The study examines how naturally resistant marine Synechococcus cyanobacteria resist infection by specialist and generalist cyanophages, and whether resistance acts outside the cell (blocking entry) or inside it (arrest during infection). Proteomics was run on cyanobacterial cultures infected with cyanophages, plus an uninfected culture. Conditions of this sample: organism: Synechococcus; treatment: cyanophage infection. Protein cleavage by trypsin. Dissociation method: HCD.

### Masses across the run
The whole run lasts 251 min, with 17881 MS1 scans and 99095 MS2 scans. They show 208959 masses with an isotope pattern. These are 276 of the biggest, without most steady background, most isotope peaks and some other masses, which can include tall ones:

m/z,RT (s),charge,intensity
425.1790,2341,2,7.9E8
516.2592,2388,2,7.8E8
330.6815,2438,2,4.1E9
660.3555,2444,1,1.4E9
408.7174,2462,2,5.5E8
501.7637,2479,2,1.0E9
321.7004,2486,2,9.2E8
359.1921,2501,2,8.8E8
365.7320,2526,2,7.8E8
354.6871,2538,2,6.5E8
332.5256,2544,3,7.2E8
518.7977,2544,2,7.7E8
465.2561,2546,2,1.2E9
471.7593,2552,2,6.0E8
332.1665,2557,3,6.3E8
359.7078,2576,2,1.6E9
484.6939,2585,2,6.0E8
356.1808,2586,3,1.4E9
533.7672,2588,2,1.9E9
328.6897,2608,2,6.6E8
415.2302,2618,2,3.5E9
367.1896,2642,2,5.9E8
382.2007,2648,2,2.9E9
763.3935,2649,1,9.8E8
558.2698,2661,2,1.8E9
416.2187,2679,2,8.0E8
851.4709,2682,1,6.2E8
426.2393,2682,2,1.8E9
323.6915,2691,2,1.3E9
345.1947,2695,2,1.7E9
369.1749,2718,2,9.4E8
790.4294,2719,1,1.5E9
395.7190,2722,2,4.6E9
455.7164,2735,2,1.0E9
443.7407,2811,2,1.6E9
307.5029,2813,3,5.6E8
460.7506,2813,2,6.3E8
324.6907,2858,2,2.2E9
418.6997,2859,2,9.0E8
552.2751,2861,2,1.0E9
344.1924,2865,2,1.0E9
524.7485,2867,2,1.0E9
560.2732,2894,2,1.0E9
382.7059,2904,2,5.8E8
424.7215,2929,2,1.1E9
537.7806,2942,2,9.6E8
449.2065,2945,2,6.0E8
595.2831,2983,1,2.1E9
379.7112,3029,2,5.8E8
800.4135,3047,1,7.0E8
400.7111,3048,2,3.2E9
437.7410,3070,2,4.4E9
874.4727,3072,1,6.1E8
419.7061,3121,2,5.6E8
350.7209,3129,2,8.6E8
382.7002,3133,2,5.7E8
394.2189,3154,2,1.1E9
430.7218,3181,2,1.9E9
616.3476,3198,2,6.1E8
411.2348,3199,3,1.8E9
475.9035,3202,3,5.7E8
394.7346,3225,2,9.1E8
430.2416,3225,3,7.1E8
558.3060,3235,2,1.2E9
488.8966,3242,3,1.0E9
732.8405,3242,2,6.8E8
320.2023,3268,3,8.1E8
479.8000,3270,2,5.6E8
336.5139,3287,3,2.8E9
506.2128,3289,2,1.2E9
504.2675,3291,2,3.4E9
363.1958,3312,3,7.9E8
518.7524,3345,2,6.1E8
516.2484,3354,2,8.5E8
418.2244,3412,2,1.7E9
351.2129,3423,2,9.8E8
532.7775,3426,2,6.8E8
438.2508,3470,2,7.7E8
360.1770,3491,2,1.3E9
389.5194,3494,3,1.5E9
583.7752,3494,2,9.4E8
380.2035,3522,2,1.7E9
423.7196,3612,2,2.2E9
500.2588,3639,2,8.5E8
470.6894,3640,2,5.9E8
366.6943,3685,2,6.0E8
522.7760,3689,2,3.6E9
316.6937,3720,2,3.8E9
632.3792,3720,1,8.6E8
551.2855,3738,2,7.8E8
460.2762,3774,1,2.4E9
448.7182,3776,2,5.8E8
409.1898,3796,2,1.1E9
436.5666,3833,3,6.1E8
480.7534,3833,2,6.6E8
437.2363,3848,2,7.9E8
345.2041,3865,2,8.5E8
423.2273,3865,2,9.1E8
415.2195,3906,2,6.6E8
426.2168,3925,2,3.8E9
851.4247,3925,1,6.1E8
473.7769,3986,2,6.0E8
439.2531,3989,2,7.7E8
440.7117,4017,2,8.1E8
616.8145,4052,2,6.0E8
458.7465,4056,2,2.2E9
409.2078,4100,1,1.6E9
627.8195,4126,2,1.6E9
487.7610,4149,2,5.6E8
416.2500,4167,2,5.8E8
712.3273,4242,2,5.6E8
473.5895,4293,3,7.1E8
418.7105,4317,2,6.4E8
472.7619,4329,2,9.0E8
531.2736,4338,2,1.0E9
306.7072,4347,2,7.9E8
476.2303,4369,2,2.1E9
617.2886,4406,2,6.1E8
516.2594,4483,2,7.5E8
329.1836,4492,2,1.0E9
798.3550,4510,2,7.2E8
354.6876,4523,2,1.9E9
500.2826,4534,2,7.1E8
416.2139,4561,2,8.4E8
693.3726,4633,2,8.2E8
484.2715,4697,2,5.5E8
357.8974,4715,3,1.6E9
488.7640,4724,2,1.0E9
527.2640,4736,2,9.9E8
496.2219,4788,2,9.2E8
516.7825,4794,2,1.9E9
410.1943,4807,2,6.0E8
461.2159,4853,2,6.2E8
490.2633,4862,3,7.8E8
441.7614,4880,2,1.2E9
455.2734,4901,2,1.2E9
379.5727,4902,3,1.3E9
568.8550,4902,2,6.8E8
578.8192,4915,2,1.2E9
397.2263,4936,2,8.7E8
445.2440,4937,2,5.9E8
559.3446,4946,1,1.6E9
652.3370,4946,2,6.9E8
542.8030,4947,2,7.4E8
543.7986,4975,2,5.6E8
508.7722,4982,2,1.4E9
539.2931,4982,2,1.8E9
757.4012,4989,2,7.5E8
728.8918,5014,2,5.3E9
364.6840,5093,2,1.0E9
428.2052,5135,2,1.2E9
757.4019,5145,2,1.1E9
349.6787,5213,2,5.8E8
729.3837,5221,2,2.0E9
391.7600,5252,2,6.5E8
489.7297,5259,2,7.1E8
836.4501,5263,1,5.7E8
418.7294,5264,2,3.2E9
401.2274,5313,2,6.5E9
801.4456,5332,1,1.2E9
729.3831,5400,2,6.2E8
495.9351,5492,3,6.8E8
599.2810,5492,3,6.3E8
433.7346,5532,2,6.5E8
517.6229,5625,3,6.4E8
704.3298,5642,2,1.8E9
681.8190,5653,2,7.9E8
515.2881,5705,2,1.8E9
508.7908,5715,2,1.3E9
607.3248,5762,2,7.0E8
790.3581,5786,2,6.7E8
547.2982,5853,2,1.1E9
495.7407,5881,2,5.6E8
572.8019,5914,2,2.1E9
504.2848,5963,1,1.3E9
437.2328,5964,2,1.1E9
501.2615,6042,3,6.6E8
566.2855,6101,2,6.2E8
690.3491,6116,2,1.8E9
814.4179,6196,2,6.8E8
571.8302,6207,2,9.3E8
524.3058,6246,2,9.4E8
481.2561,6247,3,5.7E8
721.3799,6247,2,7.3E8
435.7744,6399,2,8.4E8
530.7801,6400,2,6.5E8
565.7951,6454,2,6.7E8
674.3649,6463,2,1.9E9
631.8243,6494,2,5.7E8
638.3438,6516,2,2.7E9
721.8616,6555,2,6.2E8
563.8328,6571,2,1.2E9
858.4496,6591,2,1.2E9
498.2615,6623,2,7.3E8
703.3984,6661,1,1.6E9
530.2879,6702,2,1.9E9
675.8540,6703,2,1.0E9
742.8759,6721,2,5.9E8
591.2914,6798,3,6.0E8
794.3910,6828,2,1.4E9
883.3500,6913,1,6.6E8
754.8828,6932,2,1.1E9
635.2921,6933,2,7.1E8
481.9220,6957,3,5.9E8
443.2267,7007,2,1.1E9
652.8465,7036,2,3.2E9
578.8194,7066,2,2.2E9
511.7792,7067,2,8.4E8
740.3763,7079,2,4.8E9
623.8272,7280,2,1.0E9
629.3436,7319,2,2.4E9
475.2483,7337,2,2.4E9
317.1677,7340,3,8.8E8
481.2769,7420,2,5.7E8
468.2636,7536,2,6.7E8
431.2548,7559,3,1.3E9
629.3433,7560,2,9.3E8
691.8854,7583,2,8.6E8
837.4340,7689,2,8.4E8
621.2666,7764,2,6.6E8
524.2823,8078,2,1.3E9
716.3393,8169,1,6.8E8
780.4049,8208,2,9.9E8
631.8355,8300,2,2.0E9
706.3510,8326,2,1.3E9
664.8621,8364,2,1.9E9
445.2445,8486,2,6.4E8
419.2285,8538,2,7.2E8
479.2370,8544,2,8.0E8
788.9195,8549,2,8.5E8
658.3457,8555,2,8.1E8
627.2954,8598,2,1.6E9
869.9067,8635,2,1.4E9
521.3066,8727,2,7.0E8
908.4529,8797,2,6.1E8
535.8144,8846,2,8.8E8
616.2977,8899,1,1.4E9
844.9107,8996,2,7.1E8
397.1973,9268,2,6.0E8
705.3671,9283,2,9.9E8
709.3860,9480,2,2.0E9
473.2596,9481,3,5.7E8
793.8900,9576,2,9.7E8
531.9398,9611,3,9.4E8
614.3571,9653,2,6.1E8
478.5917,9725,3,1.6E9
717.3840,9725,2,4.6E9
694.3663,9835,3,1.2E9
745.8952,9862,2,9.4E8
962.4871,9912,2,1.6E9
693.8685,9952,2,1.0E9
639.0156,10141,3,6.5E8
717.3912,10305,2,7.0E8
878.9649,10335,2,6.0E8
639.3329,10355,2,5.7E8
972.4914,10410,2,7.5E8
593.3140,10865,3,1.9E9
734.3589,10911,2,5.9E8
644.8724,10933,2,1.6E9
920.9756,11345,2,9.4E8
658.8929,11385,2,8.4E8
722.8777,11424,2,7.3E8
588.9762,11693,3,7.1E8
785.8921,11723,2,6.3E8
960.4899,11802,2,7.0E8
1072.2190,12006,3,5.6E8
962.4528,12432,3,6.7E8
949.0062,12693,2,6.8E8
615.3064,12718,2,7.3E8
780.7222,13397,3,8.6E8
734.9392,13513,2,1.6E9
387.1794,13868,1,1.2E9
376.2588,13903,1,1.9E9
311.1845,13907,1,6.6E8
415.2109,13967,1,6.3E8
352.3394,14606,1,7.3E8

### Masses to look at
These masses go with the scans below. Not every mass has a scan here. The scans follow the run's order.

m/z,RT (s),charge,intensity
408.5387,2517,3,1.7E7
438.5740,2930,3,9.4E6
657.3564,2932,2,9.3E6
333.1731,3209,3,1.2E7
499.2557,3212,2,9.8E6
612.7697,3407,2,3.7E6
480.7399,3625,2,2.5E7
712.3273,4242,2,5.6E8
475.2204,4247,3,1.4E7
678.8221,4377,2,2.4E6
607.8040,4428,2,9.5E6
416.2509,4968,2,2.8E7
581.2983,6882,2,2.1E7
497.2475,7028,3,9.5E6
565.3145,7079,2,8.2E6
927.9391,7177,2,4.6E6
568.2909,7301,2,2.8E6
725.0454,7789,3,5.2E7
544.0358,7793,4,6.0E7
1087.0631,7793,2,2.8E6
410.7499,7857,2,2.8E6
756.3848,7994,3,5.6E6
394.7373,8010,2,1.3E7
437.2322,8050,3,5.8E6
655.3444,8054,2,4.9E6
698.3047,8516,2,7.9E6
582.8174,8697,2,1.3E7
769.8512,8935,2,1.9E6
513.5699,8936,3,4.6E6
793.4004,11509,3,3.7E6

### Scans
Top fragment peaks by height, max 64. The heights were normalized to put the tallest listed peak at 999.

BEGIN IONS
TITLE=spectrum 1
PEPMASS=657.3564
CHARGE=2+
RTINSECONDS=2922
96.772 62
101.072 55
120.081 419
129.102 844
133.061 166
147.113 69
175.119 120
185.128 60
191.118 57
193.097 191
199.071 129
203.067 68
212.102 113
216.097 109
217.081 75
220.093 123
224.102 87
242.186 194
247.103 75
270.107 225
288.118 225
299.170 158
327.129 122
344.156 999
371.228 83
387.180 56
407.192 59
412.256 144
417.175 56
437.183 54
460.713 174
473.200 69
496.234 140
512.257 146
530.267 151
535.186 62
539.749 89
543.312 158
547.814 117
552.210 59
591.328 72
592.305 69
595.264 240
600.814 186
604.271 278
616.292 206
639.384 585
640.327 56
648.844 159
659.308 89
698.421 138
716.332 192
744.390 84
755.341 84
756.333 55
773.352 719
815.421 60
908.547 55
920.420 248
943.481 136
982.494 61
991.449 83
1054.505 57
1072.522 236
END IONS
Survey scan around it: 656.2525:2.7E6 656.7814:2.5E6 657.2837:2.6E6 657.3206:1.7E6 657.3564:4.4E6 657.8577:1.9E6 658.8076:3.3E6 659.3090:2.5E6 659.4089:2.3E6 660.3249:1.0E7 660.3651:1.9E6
Hits:
1) IKEQAKPIADSN: confident, 99%
What each peak is: y1+ (133.061) | y2+ (220.093) | y6+ (616.292) | y7+ (744.390) | y8+ (815.421) | y9+ (943.481) | y10+ (1072.522) | y11++ (600.814) | b2+ (242.186) | b3+ (371.228) | b6+ (698.421) | b8+ (908.547) | b10++ (547.814) | b11++ (591.328) | y2-NH3+ (203.067) | y10-H2O+ (1054.505) | y11-NH3++ (592.305) | prec-NH3++ (648.844) | imm Q (101.072)

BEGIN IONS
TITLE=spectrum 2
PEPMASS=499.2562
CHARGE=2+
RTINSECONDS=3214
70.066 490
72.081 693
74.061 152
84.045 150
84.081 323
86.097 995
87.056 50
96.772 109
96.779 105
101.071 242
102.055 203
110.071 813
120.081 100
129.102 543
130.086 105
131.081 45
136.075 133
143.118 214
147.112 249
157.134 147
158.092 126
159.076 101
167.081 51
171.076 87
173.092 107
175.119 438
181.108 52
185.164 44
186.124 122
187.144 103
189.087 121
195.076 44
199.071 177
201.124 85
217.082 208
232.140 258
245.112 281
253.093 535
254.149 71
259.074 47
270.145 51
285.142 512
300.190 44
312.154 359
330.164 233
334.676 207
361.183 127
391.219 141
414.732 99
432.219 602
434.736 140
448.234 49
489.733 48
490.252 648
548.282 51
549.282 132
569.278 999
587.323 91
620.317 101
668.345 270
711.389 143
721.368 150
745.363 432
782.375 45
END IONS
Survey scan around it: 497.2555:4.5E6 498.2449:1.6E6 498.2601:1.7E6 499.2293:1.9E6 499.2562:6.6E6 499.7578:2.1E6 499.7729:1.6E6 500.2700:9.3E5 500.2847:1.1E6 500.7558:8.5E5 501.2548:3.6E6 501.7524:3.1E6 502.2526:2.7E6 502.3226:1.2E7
Hits:
1) TDIHPTTGR: fairly confident, 90%
What each peak is: y1+ (175.119) | y2+ (232.140) | y6+ (668.345) | y6++ (334.676) | y7++ (391.219) | b2+ (217.082) | b3+ (330.164) | y1-NH3+ (158.092) | b2-H2O+ (199.071) | b3-H2O+ (312.154) | a1+ (74.061) | a2+ (189.087) | prec-H2O++ (490.252) | imm P (70.066) | imm L/I (86.097) | imm H (110.071)

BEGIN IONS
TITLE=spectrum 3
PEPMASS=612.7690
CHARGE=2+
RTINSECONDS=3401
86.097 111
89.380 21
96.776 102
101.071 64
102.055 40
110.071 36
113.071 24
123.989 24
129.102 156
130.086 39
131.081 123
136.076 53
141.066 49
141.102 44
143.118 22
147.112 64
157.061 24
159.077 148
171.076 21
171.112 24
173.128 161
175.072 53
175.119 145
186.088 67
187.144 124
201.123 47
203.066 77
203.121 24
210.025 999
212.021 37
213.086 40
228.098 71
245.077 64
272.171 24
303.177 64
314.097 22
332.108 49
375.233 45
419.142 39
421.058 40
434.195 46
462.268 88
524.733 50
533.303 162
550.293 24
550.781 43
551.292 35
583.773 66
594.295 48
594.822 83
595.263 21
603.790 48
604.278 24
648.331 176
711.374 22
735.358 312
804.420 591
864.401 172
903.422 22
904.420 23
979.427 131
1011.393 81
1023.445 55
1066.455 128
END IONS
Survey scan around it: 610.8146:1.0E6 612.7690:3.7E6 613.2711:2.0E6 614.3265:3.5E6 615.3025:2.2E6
Hits:
1) ASSDESDASSLR: confident, 99%
What each peak is: y1+ (175.119) | y3+ (375.233) | y4+ (462.268) | y5+ (533.303) | y6+ (648.331) | y7+ (735.358) | y8+ (864.401) | y9+ (979.427) | y10+ (1066.455) | b2+ (159.077) | y10-H2O++ (524.733) | b2-H2O+ (141.066) | b3-H2O+ (228.098) | a2+ (131.081) | int(SDE-H2O) (314.097) | int(SDE) (332.108) | int(SSDE) (419.142) | imm L/I (86.097) | imm E (102.055)

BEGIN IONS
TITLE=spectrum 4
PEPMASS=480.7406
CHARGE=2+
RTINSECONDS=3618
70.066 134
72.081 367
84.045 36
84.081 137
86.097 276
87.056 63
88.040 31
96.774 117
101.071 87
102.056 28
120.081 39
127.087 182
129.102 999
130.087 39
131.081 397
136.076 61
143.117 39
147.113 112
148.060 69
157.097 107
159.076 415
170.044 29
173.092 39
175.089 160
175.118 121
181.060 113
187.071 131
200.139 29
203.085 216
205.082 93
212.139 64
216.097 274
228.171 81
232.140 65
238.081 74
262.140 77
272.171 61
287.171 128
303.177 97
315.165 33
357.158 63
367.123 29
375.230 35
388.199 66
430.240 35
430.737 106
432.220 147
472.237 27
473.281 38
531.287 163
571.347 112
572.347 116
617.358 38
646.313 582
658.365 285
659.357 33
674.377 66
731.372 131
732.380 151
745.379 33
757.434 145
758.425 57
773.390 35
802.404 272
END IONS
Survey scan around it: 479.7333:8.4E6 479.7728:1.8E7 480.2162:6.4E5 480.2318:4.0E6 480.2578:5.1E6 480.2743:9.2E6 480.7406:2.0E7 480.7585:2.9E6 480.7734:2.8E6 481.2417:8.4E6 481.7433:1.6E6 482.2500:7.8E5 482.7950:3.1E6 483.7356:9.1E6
Hits:
1) SAGVDVEAGR: confident, 99%
What each peak is: y1+ (175.118) | y2+ (232.140) | y3+ (303.177) | y4+ (432.220) | y5+ (531.287) | y6+ (646.313) | y7+ (745.379) | y8+ (802.404) | b2+ (159.076) | b3+ (216.097) | b4+ (315.165) | a2+ (131.081) | a4+ (287.171) | imm V (72.081) | imm E-H2O (84.045) | imm D (88.040) | imm E (102.056)

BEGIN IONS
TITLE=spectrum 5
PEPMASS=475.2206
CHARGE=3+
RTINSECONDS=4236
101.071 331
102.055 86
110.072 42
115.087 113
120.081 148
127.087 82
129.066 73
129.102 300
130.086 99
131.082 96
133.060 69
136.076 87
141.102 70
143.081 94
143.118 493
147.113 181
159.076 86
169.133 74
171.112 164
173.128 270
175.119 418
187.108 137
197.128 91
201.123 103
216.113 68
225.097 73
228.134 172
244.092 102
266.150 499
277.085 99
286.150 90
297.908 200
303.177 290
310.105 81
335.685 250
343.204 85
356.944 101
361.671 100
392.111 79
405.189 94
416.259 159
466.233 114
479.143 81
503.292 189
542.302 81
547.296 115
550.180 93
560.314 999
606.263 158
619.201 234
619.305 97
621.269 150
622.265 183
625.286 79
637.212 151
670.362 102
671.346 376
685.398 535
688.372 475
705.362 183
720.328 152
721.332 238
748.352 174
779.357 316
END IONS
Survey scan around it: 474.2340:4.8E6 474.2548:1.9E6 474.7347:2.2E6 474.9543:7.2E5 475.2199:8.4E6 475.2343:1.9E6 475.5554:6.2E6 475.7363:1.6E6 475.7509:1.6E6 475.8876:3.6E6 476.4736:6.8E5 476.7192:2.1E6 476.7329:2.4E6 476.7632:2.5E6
Hits:
1) ASDM[Oxidation]ESVQGSIQR: confident, 99%
What each peak is: y1+ (175.119) | y2+ (303.177) | y3+ (416.259) | y4+ (503.292) | y5+ (560.314) | y6+ (688.372) | b2+ (159.076) | b5+ (550.180) | b6+ (637.212) | y2-NH3+ (286.150) | y5-H2O+ (542.302) | y6-H2O+ (670.362) | y6-NH3+ (671.346) | y6-H2O++ (335.685) | b6-H2O+ (619.201) | a2+ (131.082) | int(DM[Oxidation]E) (392.111) | int(SDM[Oxidation]E) (479.143) | imm Q (101.071) | imm E (102.055)

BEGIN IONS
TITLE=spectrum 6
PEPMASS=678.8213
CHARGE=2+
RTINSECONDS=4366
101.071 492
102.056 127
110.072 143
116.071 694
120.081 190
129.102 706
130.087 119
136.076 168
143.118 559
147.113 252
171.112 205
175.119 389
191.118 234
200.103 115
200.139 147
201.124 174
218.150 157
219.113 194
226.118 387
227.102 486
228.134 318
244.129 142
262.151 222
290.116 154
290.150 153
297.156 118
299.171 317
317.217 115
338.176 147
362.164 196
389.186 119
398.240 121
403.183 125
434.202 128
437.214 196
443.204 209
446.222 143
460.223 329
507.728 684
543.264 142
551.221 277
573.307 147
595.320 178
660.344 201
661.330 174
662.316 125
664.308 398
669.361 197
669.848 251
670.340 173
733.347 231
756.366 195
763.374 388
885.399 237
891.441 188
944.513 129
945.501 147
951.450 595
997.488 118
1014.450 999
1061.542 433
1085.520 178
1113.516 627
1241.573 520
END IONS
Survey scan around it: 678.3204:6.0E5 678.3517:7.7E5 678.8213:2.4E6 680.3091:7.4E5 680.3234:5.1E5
Hits:
1) [Carbamidomethyl]-LDREGQEEVQP: tentative, 40%
2) LDRE[Carbamidomethyl]GQEEVQP: doubtful, 15%
3) LD[Carbamidomethyl]REGQEEVQP: doubtful, 15%
What each peak is under the best match: y1+ (116.071) | y2+ (244.129) | b1+ (171.112) | b6+ (756.366) | b7+ (885.399) | b7++ (443.204) | b8+ (1014.450) | b8++ (507.728) | b9+ (1113.516) | b10+ (1241.573) | y2-H2O+ (226.118) | y2-NH3+ (227.102) | b7-H2O++ (434.202) | a1+ (143.118) | a9+ (1085.520) | imm Q (101.071) | imm E (102.056)

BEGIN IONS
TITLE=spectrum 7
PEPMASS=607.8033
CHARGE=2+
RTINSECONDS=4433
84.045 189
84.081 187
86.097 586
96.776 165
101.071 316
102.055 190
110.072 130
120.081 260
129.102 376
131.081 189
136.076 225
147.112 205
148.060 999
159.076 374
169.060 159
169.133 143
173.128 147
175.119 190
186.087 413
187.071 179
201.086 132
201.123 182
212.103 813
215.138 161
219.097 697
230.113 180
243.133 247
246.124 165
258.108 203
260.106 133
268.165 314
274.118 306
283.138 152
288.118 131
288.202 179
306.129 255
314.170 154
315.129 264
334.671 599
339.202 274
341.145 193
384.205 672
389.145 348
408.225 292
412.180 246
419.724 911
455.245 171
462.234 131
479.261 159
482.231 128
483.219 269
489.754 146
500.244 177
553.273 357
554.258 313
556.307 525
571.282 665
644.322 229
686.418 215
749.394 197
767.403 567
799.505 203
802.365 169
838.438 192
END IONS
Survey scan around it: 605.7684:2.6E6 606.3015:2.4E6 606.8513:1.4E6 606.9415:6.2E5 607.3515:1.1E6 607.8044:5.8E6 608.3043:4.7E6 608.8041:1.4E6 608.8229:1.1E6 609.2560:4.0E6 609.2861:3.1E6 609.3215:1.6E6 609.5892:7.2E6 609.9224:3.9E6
Hits:
1) QTQAAAPVAASAE: confident, 99%
What each peak is: y1+ (148.060) | y2+ (219.097) | y3+ (306.129) | y7+ (644.322) | b2+ (230.113) | b5+ (500.244) | b6+ (571.282) | b8+ (767.403) | b9+ (838.438) | y2-H2O+ (201.086) | y3-H2O+ (288.118) | b2-H2O+ (212.103) | b3-NH3+ (341.145) | b4-NH3+ (412.180) | b5-H2O+ (482.231) | b5-NH3+ (483.219) | b6-H2O+ (553.273) | b6-NH3+ (554.258) | b8-H2O+ (749.394) | a1+ (101.071) | int(APV) (268.165) | int(AAPV) (339.202) | imm E-H2O (84.045) | imm E (102.055)

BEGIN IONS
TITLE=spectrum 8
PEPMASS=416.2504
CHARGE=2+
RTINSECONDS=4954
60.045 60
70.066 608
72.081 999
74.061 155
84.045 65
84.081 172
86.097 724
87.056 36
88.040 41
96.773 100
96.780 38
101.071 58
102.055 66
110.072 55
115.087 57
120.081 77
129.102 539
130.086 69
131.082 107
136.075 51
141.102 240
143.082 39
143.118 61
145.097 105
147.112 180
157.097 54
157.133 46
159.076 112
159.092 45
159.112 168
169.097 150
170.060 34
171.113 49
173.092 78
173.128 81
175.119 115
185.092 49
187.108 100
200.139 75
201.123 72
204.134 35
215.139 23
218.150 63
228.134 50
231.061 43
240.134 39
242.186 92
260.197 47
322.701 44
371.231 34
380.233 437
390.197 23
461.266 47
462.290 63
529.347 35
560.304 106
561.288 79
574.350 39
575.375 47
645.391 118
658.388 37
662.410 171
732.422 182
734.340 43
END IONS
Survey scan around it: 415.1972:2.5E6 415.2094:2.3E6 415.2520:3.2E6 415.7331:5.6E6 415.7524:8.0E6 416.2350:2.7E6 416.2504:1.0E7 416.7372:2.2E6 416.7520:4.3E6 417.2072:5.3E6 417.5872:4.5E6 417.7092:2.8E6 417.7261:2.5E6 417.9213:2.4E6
Hits:
1) VSALNSLK: confident, 99%
What each peak is: y1+ (147.112) | y2+ (260.197) | y4+ (461.266) | y5+ (574.350) | y6+ (645.391) | y7+ (732.422) | b2+ (187.108) | b4+ (371.231) | y1-H2O+ (129.102) | y1-NH3+ (130.086) | y2-H2O+ (242.186) | b2-H2O+ (169.097) | b3-H2O+ (240.134) | a2+ (159.112) | imm S (60.045) | imm V (72.081) | imm K-NH3 (84.081) | imm L/I (86.097) | imm N (87.056)

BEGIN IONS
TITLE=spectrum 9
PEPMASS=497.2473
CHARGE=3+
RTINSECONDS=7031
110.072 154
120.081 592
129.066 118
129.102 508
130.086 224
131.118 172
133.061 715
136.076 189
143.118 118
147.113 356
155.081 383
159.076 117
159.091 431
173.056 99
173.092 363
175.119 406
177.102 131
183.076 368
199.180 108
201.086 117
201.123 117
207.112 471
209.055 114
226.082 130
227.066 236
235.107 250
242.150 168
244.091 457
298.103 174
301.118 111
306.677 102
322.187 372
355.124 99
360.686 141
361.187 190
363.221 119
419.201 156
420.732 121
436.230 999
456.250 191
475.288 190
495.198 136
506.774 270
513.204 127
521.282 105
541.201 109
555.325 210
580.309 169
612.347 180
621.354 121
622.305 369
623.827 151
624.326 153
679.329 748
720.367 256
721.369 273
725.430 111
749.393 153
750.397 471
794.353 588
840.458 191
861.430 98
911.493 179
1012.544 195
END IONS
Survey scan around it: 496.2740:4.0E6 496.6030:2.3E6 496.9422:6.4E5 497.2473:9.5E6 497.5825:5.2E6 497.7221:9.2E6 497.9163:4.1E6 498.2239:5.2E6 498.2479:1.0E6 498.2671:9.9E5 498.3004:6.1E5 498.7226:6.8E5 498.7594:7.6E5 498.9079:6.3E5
Hits:
1) DQSFTADLHSAAVK: confident, 99%
What each peak is: y1+ (147.113) | y5+ (475.288) | y6+ (612.347) | y6++ (306.677) | y7+ (725.430) | y7++ (363.221) | y8+ (840.458) | y8++ (420.732) | y9+ (911.493) | y9++ (456.250) | y10+ (1012.544) | y10++ (506.774) | y11++ (580.309) | y12++ (623.827) | b2+ (244.091) | y1-H2O+ (129.102) | y1-NH3+ (130.086) | b2-H2O+ (226.082) | b2-NH3+ (227.066) | int(AAV) (242.150) | imm H (110.072) | imm F (120.081) | y12++ isotope (624.326)

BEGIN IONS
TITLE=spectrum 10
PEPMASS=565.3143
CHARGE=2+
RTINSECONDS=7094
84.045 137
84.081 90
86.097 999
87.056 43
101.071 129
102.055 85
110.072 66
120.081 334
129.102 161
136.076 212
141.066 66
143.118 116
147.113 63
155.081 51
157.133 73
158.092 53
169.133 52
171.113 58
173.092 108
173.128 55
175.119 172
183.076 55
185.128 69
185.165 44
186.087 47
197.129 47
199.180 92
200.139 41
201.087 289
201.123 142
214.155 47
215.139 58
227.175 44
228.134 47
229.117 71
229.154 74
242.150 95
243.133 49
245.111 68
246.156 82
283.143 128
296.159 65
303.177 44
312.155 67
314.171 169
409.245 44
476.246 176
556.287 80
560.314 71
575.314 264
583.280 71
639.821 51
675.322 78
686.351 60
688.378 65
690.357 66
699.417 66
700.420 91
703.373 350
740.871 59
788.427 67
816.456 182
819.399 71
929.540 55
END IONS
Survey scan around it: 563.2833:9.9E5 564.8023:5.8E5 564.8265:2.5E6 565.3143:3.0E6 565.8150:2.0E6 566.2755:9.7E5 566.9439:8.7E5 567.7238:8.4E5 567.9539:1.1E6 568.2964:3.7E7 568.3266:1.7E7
Hits:
1) EALLQVTEAR: confident, 99%
What each peak is: y1+ (175.119) | y2+ (246.156) | y4+ (476.246) | y5+ (575.314) | y6+ (703.373) | y7+ (816.456) | y8+ (929.540) | b2+ (201.087) | b3+ (314.171) | y1-NH3+ (158.092) | y6-NH3+ (686.351) | b2-H2O+ (183.076) | b3-H2O+ (296.159) | b4-H2O+ (409.245) | a1+ (102.055) | a2+ (173.092) | int(AL-CO) (157.133) | int(VT-CO) (173.128) | int(AL) (185.128) | int(LL-CO) (199.180) | int(QV-CO) (200.139) | int(VT) (201.123) | int(LQ-CO) (214.155) | int(LL) (227.175) | int(QV) (228.134) | int(LQ) (242.150) | imm E-H2O (84.045) | imm L/I (86.097) | imm Q (101.071)

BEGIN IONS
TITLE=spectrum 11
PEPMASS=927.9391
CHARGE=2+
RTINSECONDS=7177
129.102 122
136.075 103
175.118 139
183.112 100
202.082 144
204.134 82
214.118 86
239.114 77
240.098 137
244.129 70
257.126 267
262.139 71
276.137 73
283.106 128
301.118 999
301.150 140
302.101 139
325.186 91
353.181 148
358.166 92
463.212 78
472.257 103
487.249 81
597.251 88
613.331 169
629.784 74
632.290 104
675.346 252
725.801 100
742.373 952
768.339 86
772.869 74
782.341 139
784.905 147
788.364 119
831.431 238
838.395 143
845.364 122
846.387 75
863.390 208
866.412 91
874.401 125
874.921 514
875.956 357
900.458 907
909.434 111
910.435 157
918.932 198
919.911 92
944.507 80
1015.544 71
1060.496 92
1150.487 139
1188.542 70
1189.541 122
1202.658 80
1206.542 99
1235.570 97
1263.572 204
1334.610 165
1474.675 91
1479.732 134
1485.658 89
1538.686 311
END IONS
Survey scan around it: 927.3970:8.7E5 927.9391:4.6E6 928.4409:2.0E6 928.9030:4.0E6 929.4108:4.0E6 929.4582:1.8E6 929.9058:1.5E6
Hits:
1) QQIEDYDKSVSVSNVGS: fairly confident, 85%
What each peak is: y3+ (262.139) | y5+ (463.212) | y14+ (1485.658) | b2+ (257.126) | b10+ (1206.542) | y3-H2O+ (244.129) | y4-H2O+ (358.166) | y7-NH3+ (632.290) | b2-H2O+ (239.114) | b2-NH3+ (240.098) | b3-NH3+ (353.181) | b5-NH3+ (597.251) | b10-H2O+ (1188.542) | b10-NH3+ (1189.541) | b14-H2O++ (788.364) | b15-NH3++ (838.395) | b16-H2O++ (866.412) | prec-H2O++ (918.932) | imm Y (136.075)

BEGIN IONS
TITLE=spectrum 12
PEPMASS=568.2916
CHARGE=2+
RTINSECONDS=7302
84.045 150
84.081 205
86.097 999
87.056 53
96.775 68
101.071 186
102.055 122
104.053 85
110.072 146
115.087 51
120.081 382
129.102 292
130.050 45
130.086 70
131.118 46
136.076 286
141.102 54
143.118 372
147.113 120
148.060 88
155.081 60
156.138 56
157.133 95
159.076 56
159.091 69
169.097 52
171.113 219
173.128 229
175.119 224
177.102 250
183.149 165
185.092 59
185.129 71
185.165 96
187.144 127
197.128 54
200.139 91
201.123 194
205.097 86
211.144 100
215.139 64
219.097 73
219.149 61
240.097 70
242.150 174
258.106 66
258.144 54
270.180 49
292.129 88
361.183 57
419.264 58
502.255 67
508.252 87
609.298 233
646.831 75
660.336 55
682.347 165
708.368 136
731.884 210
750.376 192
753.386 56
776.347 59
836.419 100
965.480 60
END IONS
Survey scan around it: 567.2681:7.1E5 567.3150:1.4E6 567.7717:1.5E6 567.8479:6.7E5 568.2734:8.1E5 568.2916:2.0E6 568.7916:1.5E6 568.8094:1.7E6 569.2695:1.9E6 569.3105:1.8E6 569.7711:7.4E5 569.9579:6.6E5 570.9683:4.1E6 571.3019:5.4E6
Hits:
1) GLEQVTFADR: confident, 99%
What each peak is: y1+ (175.119) | y3+ (361.183) | y4+ (508.252) | y5+ (609.298) | y6+ (708.368) | y7+ (836.419) | b2+ (171.113) | a2+ (143.118) | imm E-H2O (84.045) | imm L/I (86.097) | imm Q (101.071) | imm E (102.055) | imm F (120.081)

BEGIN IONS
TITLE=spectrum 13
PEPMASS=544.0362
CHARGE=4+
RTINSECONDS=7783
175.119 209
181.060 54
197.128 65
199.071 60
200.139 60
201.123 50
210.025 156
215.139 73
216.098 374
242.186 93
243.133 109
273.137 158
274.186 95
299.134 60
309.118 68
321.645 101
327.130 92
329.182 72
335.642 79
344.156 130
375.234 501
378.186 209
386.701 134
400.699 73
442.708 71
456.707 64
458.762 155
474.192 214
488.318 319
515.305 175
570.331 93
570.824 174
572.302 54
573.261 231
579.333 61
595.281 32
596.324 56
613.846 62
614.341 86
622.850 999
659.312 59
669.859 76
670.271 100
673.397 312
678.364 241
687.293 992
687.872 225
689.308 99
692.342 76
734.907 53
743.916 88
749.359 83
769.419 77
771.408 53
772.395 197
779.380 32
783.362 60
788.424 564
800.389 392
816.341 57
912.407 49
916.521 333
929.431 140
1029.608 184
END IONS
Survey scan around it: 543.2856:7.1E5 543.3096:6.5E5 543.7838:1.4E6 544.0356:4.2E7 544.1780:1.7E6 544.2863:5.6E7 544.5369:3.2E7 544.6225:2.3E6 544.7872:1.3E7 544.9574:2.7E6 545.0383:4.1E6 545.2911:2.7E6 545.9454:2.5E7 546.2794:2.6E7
Hits:
1) SDRDVNLESQLKDGQITVR: confident, 99%
What each peak is: y1+ (175.119) | y2+ (274.186) | y3+ (375.234) | y4+ (488.318) | y6+ (673.397) | y7+ (788.424) | y8+ (916.521) | y8++ (458.762) | y9+ (1029.608) | y9++ (515.305) | y10++ (579.333) | y11++ (622.850) | y13++ (743.916) | b4+ (474.192) | b5+ (573.261) | b6++ (344.156) | b7+ (800.389) | b7++ (400.699) | b8+ (929.431) | b14++ (779.380) | y10-H2O++ (570.331) | y10-NH3++ (570.824) | y11-H2O++ (613.846) | y11-NH3++ (614.341) | y12-H2O++ (678.364) | y13-H2O++ (734.907) | b6-NH3++ (335.642) | b7-NH3+ (783.362) | b8-NH3+ (912.407) | b8-NH3++ (456.707) | a7+ (772.395) | int(IT-H2O) (197.128) | int(TV) (201.123) | int(IT) (215.139) | int(SQ) (216.098) | int(LK) (242.186) | int(LE) (243.133) | int(SQL) (329.182)

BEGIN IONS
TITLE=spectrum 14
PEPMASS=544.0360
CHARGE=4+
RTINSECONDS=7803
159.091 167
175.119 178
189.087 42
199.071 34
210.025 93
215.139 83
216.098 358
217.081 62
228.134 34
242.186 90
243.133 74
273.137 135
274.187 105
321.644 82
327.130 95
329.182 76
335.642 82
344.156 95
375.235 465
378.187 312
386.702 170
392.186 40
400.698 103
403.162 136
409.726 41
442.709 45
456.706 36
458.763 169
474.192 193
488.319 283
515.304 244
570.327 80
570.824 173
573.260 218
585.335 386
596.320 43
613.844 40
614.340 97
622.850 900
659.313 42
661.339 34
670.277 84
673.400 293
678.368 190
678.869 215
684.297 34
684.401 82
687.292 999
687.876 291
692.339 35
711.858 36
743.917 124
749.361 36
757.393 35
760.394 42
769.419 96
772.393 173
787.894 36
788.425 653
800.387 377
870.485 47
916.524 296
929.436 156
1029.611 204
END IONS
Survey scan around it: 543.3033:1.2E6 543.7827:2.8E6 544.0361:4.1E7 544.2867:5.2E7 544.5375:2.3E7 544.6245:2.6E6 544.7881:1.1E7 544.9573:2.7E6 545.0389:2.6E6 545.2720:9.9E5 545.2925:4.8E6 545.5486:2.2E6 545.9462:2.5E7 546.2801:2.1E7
Same precursor as scan 13 and at about the same time. The peaks in common include scan 13's y6+, y7+, y8+, y8++, y9+, y9++, y11++ and y13++.
Hits:
1) SDRDVNLESQLKDGQITVR: confident, 99%
What each peak is: y1+ (175.119) | y2+ (274.187) | y3+ (375.235) | y4+ (488.319) | y6+ (673.400) | y7+ (788.425) | y8+ (916.524) | y8++ (458.763) | y9+ (1029.611) | y9++ (515.304) | y11++ (622.850) | y13++ (743.917) | b4+ (474.192) | b5+ (573.260) | b6++ (344.156) | b7+ (800.387) | b7++ (400.698) | b8+ (929.436) | y10-H2O++ (570.327) | y10-NH3++ (570.824) | y11-H2O++ (613.844) | y11-NH3++ (614.340) | y12-H2O++ (678.368) | b6-NH3+ (670.277) | b6-NH3++ (335.642) | b7-NH3++ (392.186) | b8-NH3++ (456.706) | a7+ (772.393) | int(ES-CO) (189.087) | int(ES-H2O) (199.071) | int(IT) (215.139) | int(SQ) (216.098) | int(ES) (217.081) | int(NL) (228.134) | int(LK) (242.186) | int(LE) (243.133) | int(SQL) (329.182) | y12-H2O++ isotope (678.869)

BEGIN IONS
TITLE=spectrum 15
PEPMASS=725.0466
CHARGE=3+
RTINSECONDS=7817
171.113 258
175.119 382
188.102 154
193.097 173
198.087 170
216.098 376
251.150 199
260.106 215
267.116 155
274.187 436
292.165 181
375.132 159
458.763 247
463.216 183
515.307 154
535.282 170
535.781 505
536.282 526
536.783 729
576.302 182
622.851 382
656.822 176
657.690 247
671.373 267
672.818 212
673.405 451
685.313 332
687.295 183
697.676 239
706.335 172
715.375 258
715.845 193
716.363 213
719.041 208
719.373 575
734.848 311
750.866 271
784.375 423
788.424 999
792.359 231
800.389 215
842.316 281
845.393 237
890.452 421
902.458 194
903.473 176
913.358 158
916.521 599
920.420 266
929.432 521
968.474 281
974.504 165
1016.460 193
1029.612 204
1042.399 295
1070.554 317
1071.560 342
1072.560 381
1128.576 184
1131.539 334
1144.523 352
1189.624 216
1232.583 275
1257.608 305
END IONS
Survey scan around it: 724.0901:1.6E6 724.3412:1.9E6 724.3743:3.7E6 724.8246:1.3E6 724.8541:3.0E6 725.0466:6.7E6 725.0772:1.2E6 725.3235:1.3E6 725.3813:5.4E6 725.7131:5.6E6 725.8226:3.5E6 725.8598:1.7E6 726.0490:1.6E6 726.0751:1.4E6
Same neutral mass as scan 13, in a different charge state. The peaks in common include scan 13's y2+, y6+, y7+, y8+, y8++, y9+, y9++ and y11++.
Hits:
1) SDRDVNLESQLKDGQITVR: confident, 99%
What each peak is: y1+ (175.119) | y2+ (274.187) | y6+ (673.405) | y7+ (788.424) | y8+ (916.521) | y8++ (458.763) | y9+ (1029.612) | y9++ (515.307) | y11++ (622.851) | y17+++ (657.690) | b7+ (800.389) | b8+ (929.432) | b9+ (1016.460) | b10+ (1144.523) | b11+ (1257.608) | b13++ (750.866) | prec-H2O+++ (719.041) | prec-NH3+++ (719.373)

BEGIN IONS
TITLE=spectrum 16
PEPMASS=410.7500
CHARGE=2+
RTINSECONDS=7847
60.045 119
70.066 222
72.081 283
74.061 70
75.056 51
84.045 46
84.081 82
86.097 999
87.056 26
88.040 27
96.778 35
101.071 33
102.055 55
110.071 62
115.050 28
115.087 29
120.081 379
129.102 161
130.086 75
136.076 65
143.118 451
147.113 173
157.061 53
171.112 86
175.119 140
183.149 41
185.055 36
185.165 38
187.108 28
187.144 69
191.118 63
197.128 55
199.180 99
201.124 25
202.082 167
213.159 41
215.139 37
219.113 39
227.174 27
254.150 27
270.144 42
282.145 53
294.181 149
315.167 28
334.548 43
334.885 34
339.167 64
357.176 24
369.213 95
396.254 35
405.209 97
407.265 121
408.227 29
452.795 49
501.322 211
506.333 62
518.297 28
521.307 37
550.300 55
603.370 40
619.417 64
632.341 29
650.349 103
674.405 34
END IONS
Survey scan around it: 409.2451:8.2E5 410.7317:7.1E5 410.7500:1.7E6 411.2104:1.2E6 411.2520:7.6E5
Hits:
1) SNLVLFK: confident, 98%
What each peak is: y1+ (147.113) | y2+ (294.181) | y3+ (407.265) | y4+ (506.333) | y5+ (619.417) | b2+ (202.082) | b3+ (315.167) | y1-H2O+ (129.102) | y1-NH3+ (130.086) | b2-NH3+ (185.055) | a1+ (60.045) | int(LV-CO) (185.165) | int(LV) (213.159) | imm V (72.081) | imm K-NH3 (84.081) | imm L/I (86.097) | imm N (87.056) | imm F (120.081)

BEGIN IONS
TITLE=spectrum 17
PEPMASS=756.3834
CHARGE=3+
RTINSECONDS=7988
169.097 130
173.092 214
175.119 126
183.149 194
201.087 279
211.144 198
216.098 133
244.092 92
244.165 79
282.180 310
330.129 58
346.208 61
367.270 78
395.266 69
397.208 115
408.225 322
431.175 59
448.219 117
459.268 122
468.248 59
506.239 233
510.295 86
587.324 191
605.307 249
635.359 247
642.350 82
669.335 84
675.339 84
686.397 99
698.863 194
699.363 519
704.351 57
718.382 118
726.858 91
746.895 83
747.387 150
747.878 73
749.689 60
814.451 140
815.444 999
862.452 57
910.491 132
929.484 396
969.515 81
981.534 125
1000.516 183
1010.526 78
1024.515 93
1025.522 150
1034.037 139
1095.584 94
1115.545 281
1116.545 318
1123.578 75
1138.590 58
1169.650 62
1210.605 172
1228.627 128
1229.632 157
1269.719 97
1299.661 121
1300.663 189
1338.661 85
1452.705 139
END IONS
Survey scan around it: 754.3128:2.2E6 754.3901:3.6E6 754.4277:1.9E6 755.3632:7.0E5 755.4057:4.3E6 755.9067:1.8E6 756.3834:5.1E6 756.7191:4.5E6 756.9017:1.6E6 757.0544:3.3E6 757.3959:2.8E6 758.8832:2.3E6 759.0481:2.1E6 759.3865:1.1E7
Hits:
1) AEETIRPLANDQNPLVC[Carbamidomethyl]GAAK: confident, 99%
What each peak is: y4+ (346.208) | y5+ (506.239) | y6+ (605.307) | y8+ (815.444) | y8++ (408.225) | y9+ (929.484) | y16++ (862.452) | y18++ (969.515) | y19++ (1034.037) | b2+ (201.087) | b3+ (330.129) | b4+ (431.175) | b8+ (910.491) | b9+ (981.534) | b10+ (1095.584) | b11+ (1210.605) | b12+ (1338.661) | b13+ (1452.705) | b13++ (726.858) | a2+ (173.092) | int(DQ-CO) (216.098) | int(DQ) (244.092)
Likely co-fragmented peptide: LPALDADQVQANVR/2 at m/z 755.41, with y1+ (175.119) | b2+ (211.144) | b3+ (282.180) | b4+ (395.266) | y4+ (459.268) | b5+ (510.295) | y5+ (587.324) | y6+ (686.397) | y7+ (814.451) | y9+ (1000.516) | y10+ (1115.545) | y11+ (1228.627) | y12+ (1299.661)

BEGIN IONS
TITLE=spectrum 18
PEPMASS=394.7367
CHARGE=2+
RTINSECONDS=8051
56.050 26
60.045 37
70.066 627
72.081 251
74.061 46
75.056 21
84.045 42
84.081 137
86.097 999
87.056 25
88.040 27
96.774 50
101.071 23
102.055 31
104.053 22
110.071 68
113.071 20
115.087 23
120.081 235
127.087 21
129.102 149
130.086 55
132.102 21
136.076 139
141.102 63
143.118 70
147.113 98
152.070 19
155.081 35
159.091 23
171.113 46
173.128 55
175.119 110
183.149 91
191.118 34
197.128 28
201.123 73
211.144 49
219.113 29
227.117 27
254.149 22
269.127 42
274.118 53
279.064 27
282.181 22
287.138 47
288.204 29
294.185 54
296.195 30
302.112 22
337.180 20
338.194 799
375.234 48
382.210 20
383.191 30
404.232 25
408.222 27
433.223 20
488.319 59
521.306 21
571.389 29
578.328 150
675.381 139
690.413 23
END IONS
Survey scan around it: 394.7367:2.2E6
Hits:
1) LPGLNFK: confident, 99%
What each peak is: y1+ (147.113) | y3+ (408.222) | y4+ (521.306) | y5+ (578.328) | y6+ (675.381) | y6++ (338.194) | b2+ (211.144) | y1-H2O+ (129.102) | y1-NH3+ (130.086) | a2+ (183.149) | int(PG-CO) (127.087) | int(GL-CO) (143.118) | int(PG) (155.081) | int(GL) (171.113) | int(PGLN) (382.210) | imm P (70.066) | imm K-NH3 (84.081) | imm L/I (86.097) | imm N (87.056) | imm F (120.081)

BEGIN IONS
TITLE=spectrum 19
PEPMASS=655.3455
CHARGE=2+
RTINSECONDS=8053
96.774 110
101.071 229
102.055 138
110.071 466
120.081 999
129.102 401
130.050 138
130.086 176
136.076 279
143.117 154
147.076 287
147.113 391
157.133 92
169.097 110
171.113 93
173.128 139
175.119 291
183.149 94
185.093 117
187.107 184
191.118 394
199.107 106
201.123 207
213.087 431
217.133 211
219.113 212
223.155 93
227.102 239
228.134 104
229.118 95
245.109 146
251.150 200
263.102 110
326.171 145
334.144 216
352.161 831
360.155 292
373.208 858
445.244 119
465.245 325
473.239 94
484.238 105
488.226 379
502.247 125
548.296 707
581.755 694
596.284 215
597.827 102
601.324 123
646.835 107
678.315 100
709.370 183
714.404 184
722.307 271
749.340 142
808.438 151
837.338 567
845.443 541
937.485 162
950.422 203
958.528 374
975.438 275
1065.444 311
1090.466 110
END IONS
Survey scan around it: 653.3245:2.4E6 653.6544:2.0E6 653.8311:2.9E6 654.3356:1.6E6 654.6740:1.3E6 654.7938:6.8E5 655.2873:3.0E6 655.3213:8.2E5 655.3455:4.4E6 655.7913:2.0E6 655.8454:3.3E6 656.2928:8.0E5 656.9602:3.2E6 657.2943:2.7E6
Hits:
1) DVHLMIVEPEK: confident, 99%
What each peak is: y1+ (147.113) | y3+ (373.208) | y4+ (502.247) | y5+ (601.324) | y6+ (714.404) | y7+ (845.443) | y8+ (958.528) | y9++ (548.296) | y10++ (597.827) | b3+ (352.161) | b4+ (465.245) | b5+ (596.284) | b6+ (709.370) | b7+ (808.438) | b8+ (937.485) | y1-H2O+ (129.102) | y1-NH3+ (130.086) | y4-H2O+ (484.238) | a2+ (187.107) | prec-NH3++ (646.835) | int(VEP) (326.171) | int(MIVE) (473.239) | imm E (102.055) | imm H (110.071)

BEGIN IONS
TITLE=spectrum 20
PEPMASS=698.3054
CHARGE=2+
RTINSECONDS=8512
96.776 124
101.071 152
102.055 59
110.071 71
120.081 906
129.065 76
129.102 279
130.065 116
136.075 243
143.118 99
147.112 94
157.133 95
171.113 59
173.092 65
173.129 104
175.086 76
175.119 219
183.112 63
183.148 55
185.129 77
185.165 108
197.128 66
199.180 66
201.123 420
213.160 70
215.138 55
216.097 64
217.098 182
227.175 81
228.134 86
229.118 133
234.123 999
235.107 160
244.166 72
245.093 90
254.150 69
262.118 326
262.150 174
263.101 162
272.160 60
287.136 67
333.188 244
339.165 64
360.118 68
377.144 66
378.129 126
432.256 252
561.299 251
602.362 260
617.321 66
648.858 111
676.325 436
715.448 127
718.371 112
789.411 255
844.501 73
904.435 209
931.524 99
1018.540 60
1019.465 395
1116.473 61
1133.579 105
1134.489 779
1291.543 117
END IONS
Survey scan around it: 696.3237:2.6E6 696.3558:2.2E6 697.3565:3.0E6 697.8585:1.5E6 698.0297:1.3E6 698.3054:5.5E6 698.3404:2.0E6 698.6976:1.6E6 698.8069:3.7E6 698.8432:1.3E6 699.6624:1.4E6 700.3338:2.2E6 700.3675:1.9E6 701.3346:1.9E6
Hits:
1) NFDDDLDEVASR: confident, 99%
What each peak is: y1+ (175.119) | y2+ (262.150) | y3+ (333.188) | y4+ (432.256) | y5+ (561.299) | y6+ (676.325) | y7+ (789.411) | y8+ (904.435) | y9+ (1019.465) | y10+ (1134.489) | b2+ (262.118) | b3+ (377.144) | y10-H2O+ (1116.473) | b2-NH3+ (245.093) | b3-NH3+ (360.118) | a2+ (234.123) | int(VA-CO) (143.118) | int(VA) (171.113) | int(DL-CO) (201.123) | int(DL) (229.118) | int(FD-CO) (235.107) | int(FD) (263.101) | int(FDD) (378.129) | imm E (102.055) | imm F (120.081)

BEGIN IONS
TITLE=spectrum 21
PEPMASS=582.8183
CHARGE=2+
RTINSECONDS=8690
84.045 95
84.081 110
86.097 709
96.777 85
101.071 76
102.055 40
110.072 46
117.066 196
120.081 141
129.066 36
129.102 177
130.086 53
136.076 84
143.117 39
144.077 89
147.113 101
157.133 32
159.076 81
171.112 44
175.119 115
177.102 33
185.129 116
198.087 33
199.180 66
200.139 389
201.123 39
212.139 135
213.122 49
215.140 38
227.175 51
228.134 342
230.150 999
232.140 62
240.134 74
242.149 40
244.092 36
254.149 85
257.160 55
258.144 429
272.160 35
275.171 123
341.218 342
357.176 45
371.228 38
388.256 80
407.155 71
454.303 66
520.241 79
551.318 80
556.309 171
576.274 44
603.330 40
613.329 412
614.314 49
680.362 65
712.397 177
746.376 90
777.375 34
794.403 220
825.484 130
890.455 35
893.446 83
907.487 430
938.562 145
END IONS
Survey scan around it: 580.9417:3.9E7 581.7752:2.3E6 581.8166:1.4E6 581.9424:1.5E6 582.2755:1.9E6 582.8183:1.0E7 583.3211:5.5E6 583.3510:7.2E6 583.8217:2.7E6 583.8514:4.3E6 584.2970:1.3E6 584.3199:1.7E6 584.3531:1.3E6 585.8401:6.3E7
Hits:
1) QVEYELKQK: tentative, 50%
What each peak is: y1+ (147.113) | y2+ (275.171) | b2+ (228.134) | b3+ (357.176) | b4+ (520.241) | b7+ (890.455) | y1-H2O+ (129.102) | y1-NH3+ (130.086) | y2-H2O+ (257.160) | y2-NH3+ (258.144) | a1+ (101.071) | a2+ (200.139) | int(ELK) (371.228) | imm E-H2O (84.045) | imm K-NH3 (84.081) | imm L/I (86.097) | imm E (102.055) | imm Y (136.076)

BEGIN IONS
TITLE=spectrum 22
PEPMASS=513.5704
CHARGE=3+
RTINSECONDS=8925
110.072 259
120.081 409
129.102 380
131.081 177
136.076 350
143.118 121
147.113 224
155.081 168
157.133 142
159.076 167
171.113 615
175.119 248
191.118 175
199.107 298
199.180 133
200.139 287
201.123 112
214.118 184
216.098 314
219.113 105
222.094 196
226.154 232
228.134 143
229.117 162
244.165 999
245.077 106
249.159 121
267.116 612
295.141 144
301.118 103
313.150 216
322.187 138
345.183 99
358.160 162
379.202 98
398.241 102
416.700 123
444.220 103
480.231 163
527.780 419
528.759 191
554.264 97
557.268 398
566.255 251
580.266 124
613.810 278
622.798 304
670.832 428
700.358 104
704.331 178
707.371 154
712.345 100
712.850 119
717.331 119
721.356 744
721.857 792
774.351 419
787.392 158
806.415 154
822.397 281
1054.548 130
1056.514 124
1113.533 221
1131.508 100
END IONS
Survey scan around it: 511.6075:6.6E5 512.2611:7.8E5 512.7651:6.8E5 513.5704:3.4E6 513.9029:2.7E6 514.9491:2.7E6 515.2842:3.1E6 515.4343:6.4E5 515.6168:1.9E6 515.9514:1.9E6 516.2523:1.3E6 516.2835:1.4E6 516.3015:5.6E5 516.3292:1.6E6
Hits:
1) MYLDEIGHEEFR: confident, 99%
What each peak is: y1+ (175.119) | y2+ (322.187) | y4+ (580.266) | y5+ (717.331) | y6+ (774.351) | y7++ (444.220) | y9+ (1131.508) | y9++ (566.255) | y10++ (622.798) | y11++ (704.331) | a2+ (267.116) | int(LDE) (358.160) | imm H (110.072) | imm F (120.081) | imm Y (136.076)

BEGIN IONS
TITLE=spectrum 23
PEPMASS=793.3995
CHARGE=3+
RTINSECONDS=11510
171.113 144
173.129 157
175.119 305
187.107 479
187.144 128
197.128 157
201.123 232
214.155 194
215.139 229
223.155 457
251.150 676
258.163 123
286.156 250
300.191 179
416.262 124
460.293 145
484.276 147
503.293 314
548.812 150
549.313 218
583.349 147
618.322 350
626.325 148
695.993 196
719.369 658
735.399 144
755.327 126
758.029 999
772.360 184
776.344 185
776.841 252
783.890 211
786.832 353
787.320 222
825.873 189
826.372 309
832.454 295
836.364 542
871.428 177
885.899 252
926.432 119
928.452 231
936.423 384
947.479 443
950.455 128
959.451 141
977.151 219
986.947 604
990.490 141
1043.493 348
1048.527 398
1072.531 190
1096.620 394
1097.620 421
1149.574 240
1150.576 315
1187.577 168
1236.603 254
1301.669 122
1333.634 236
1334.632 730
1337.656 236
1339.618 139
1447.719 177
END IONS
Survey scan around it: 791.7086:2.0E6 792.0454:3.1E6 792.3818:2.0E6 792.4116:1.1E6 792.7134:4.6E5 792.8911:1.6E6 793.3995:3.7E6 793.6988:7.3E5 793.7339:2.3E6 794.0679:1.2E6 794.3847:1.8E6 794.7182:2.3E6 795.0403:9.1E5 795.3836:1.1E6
Hits:
1) VWNSDGLVGITSTTDLTDSGLAR: confident, 99%
What each peak is: y1+ (175.119) | y4+ (416.262) | y5+ (503.293) | y6+ (618.322) | y7+ (719.369) | y8+ (832.454) | y9+ (947.479) | y10+ (1048.527) | y11+ (1149.574) | y12+ (1236.603) | y13+ (1337.656) | b2+ (286.156) | b7+ (772.360) | b8+ (871.428) | b9+ (928.452) | a2+ (258.163) | y11+ isotope (1150.576)

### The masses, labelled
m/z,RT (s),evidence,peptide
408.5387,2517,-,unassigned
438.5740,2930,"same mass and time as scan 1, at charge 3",IKEQAKPIADSN
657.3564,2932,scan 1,IKEQAKPIADSN
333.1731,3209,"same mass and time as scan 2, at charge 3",TDIHPTTGR
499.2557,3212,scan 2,TDIHPTTGR
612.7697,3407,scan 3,ASSDESDASSLR
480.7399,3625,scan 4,SAGVDVEAGR
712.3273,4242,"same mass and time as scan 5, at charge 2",ASDM[Oxidation]ESVQGSIQR
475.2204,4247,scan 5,ASDM[Oxidation]ESVQGSIQR
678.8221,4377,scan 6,[Carbamidomethyl]-LDREGQEEVQP (only a guess)
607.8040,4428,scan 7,QTQAAAPVAASAE
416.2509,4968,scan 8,VSALNSLK
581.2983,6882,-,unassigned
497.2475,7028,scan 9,DQSFTADLHSAAVK
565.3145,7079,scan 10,EALLQVTEAR
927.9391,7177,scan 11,QQIEDYDKSVSVSNVGS
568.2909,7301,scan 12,GLEQVTFADR
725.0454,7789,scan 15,SDRDVNLESQLKDGQITVR
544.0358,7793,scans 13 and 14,SDRDVNLESQLKDGQITVR
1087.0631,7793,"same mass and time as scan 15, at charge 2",SDRDVNLESQLKDGQITVR
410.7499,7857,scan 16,SNLVLFK
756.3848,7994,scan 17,AEETIRPLANDQNPLVC[Carbamidomethyl]GAAK
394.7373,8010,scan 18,LPGLNFK
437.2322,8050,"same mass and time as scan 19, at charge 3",DVHLMIVEPEK
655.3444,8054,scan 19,DVHLMIVEPEK
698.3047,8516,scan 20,NFDDDLDEVASR
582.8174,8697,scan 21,QVEYELKQK (uncertain)
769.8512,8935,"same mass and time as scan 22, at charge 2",MYLDEIGHEEFR
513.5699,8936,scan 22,MYLDEIGHEEFR
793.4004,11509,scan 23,VWNSDGLVGITSTTDLTDSGLAR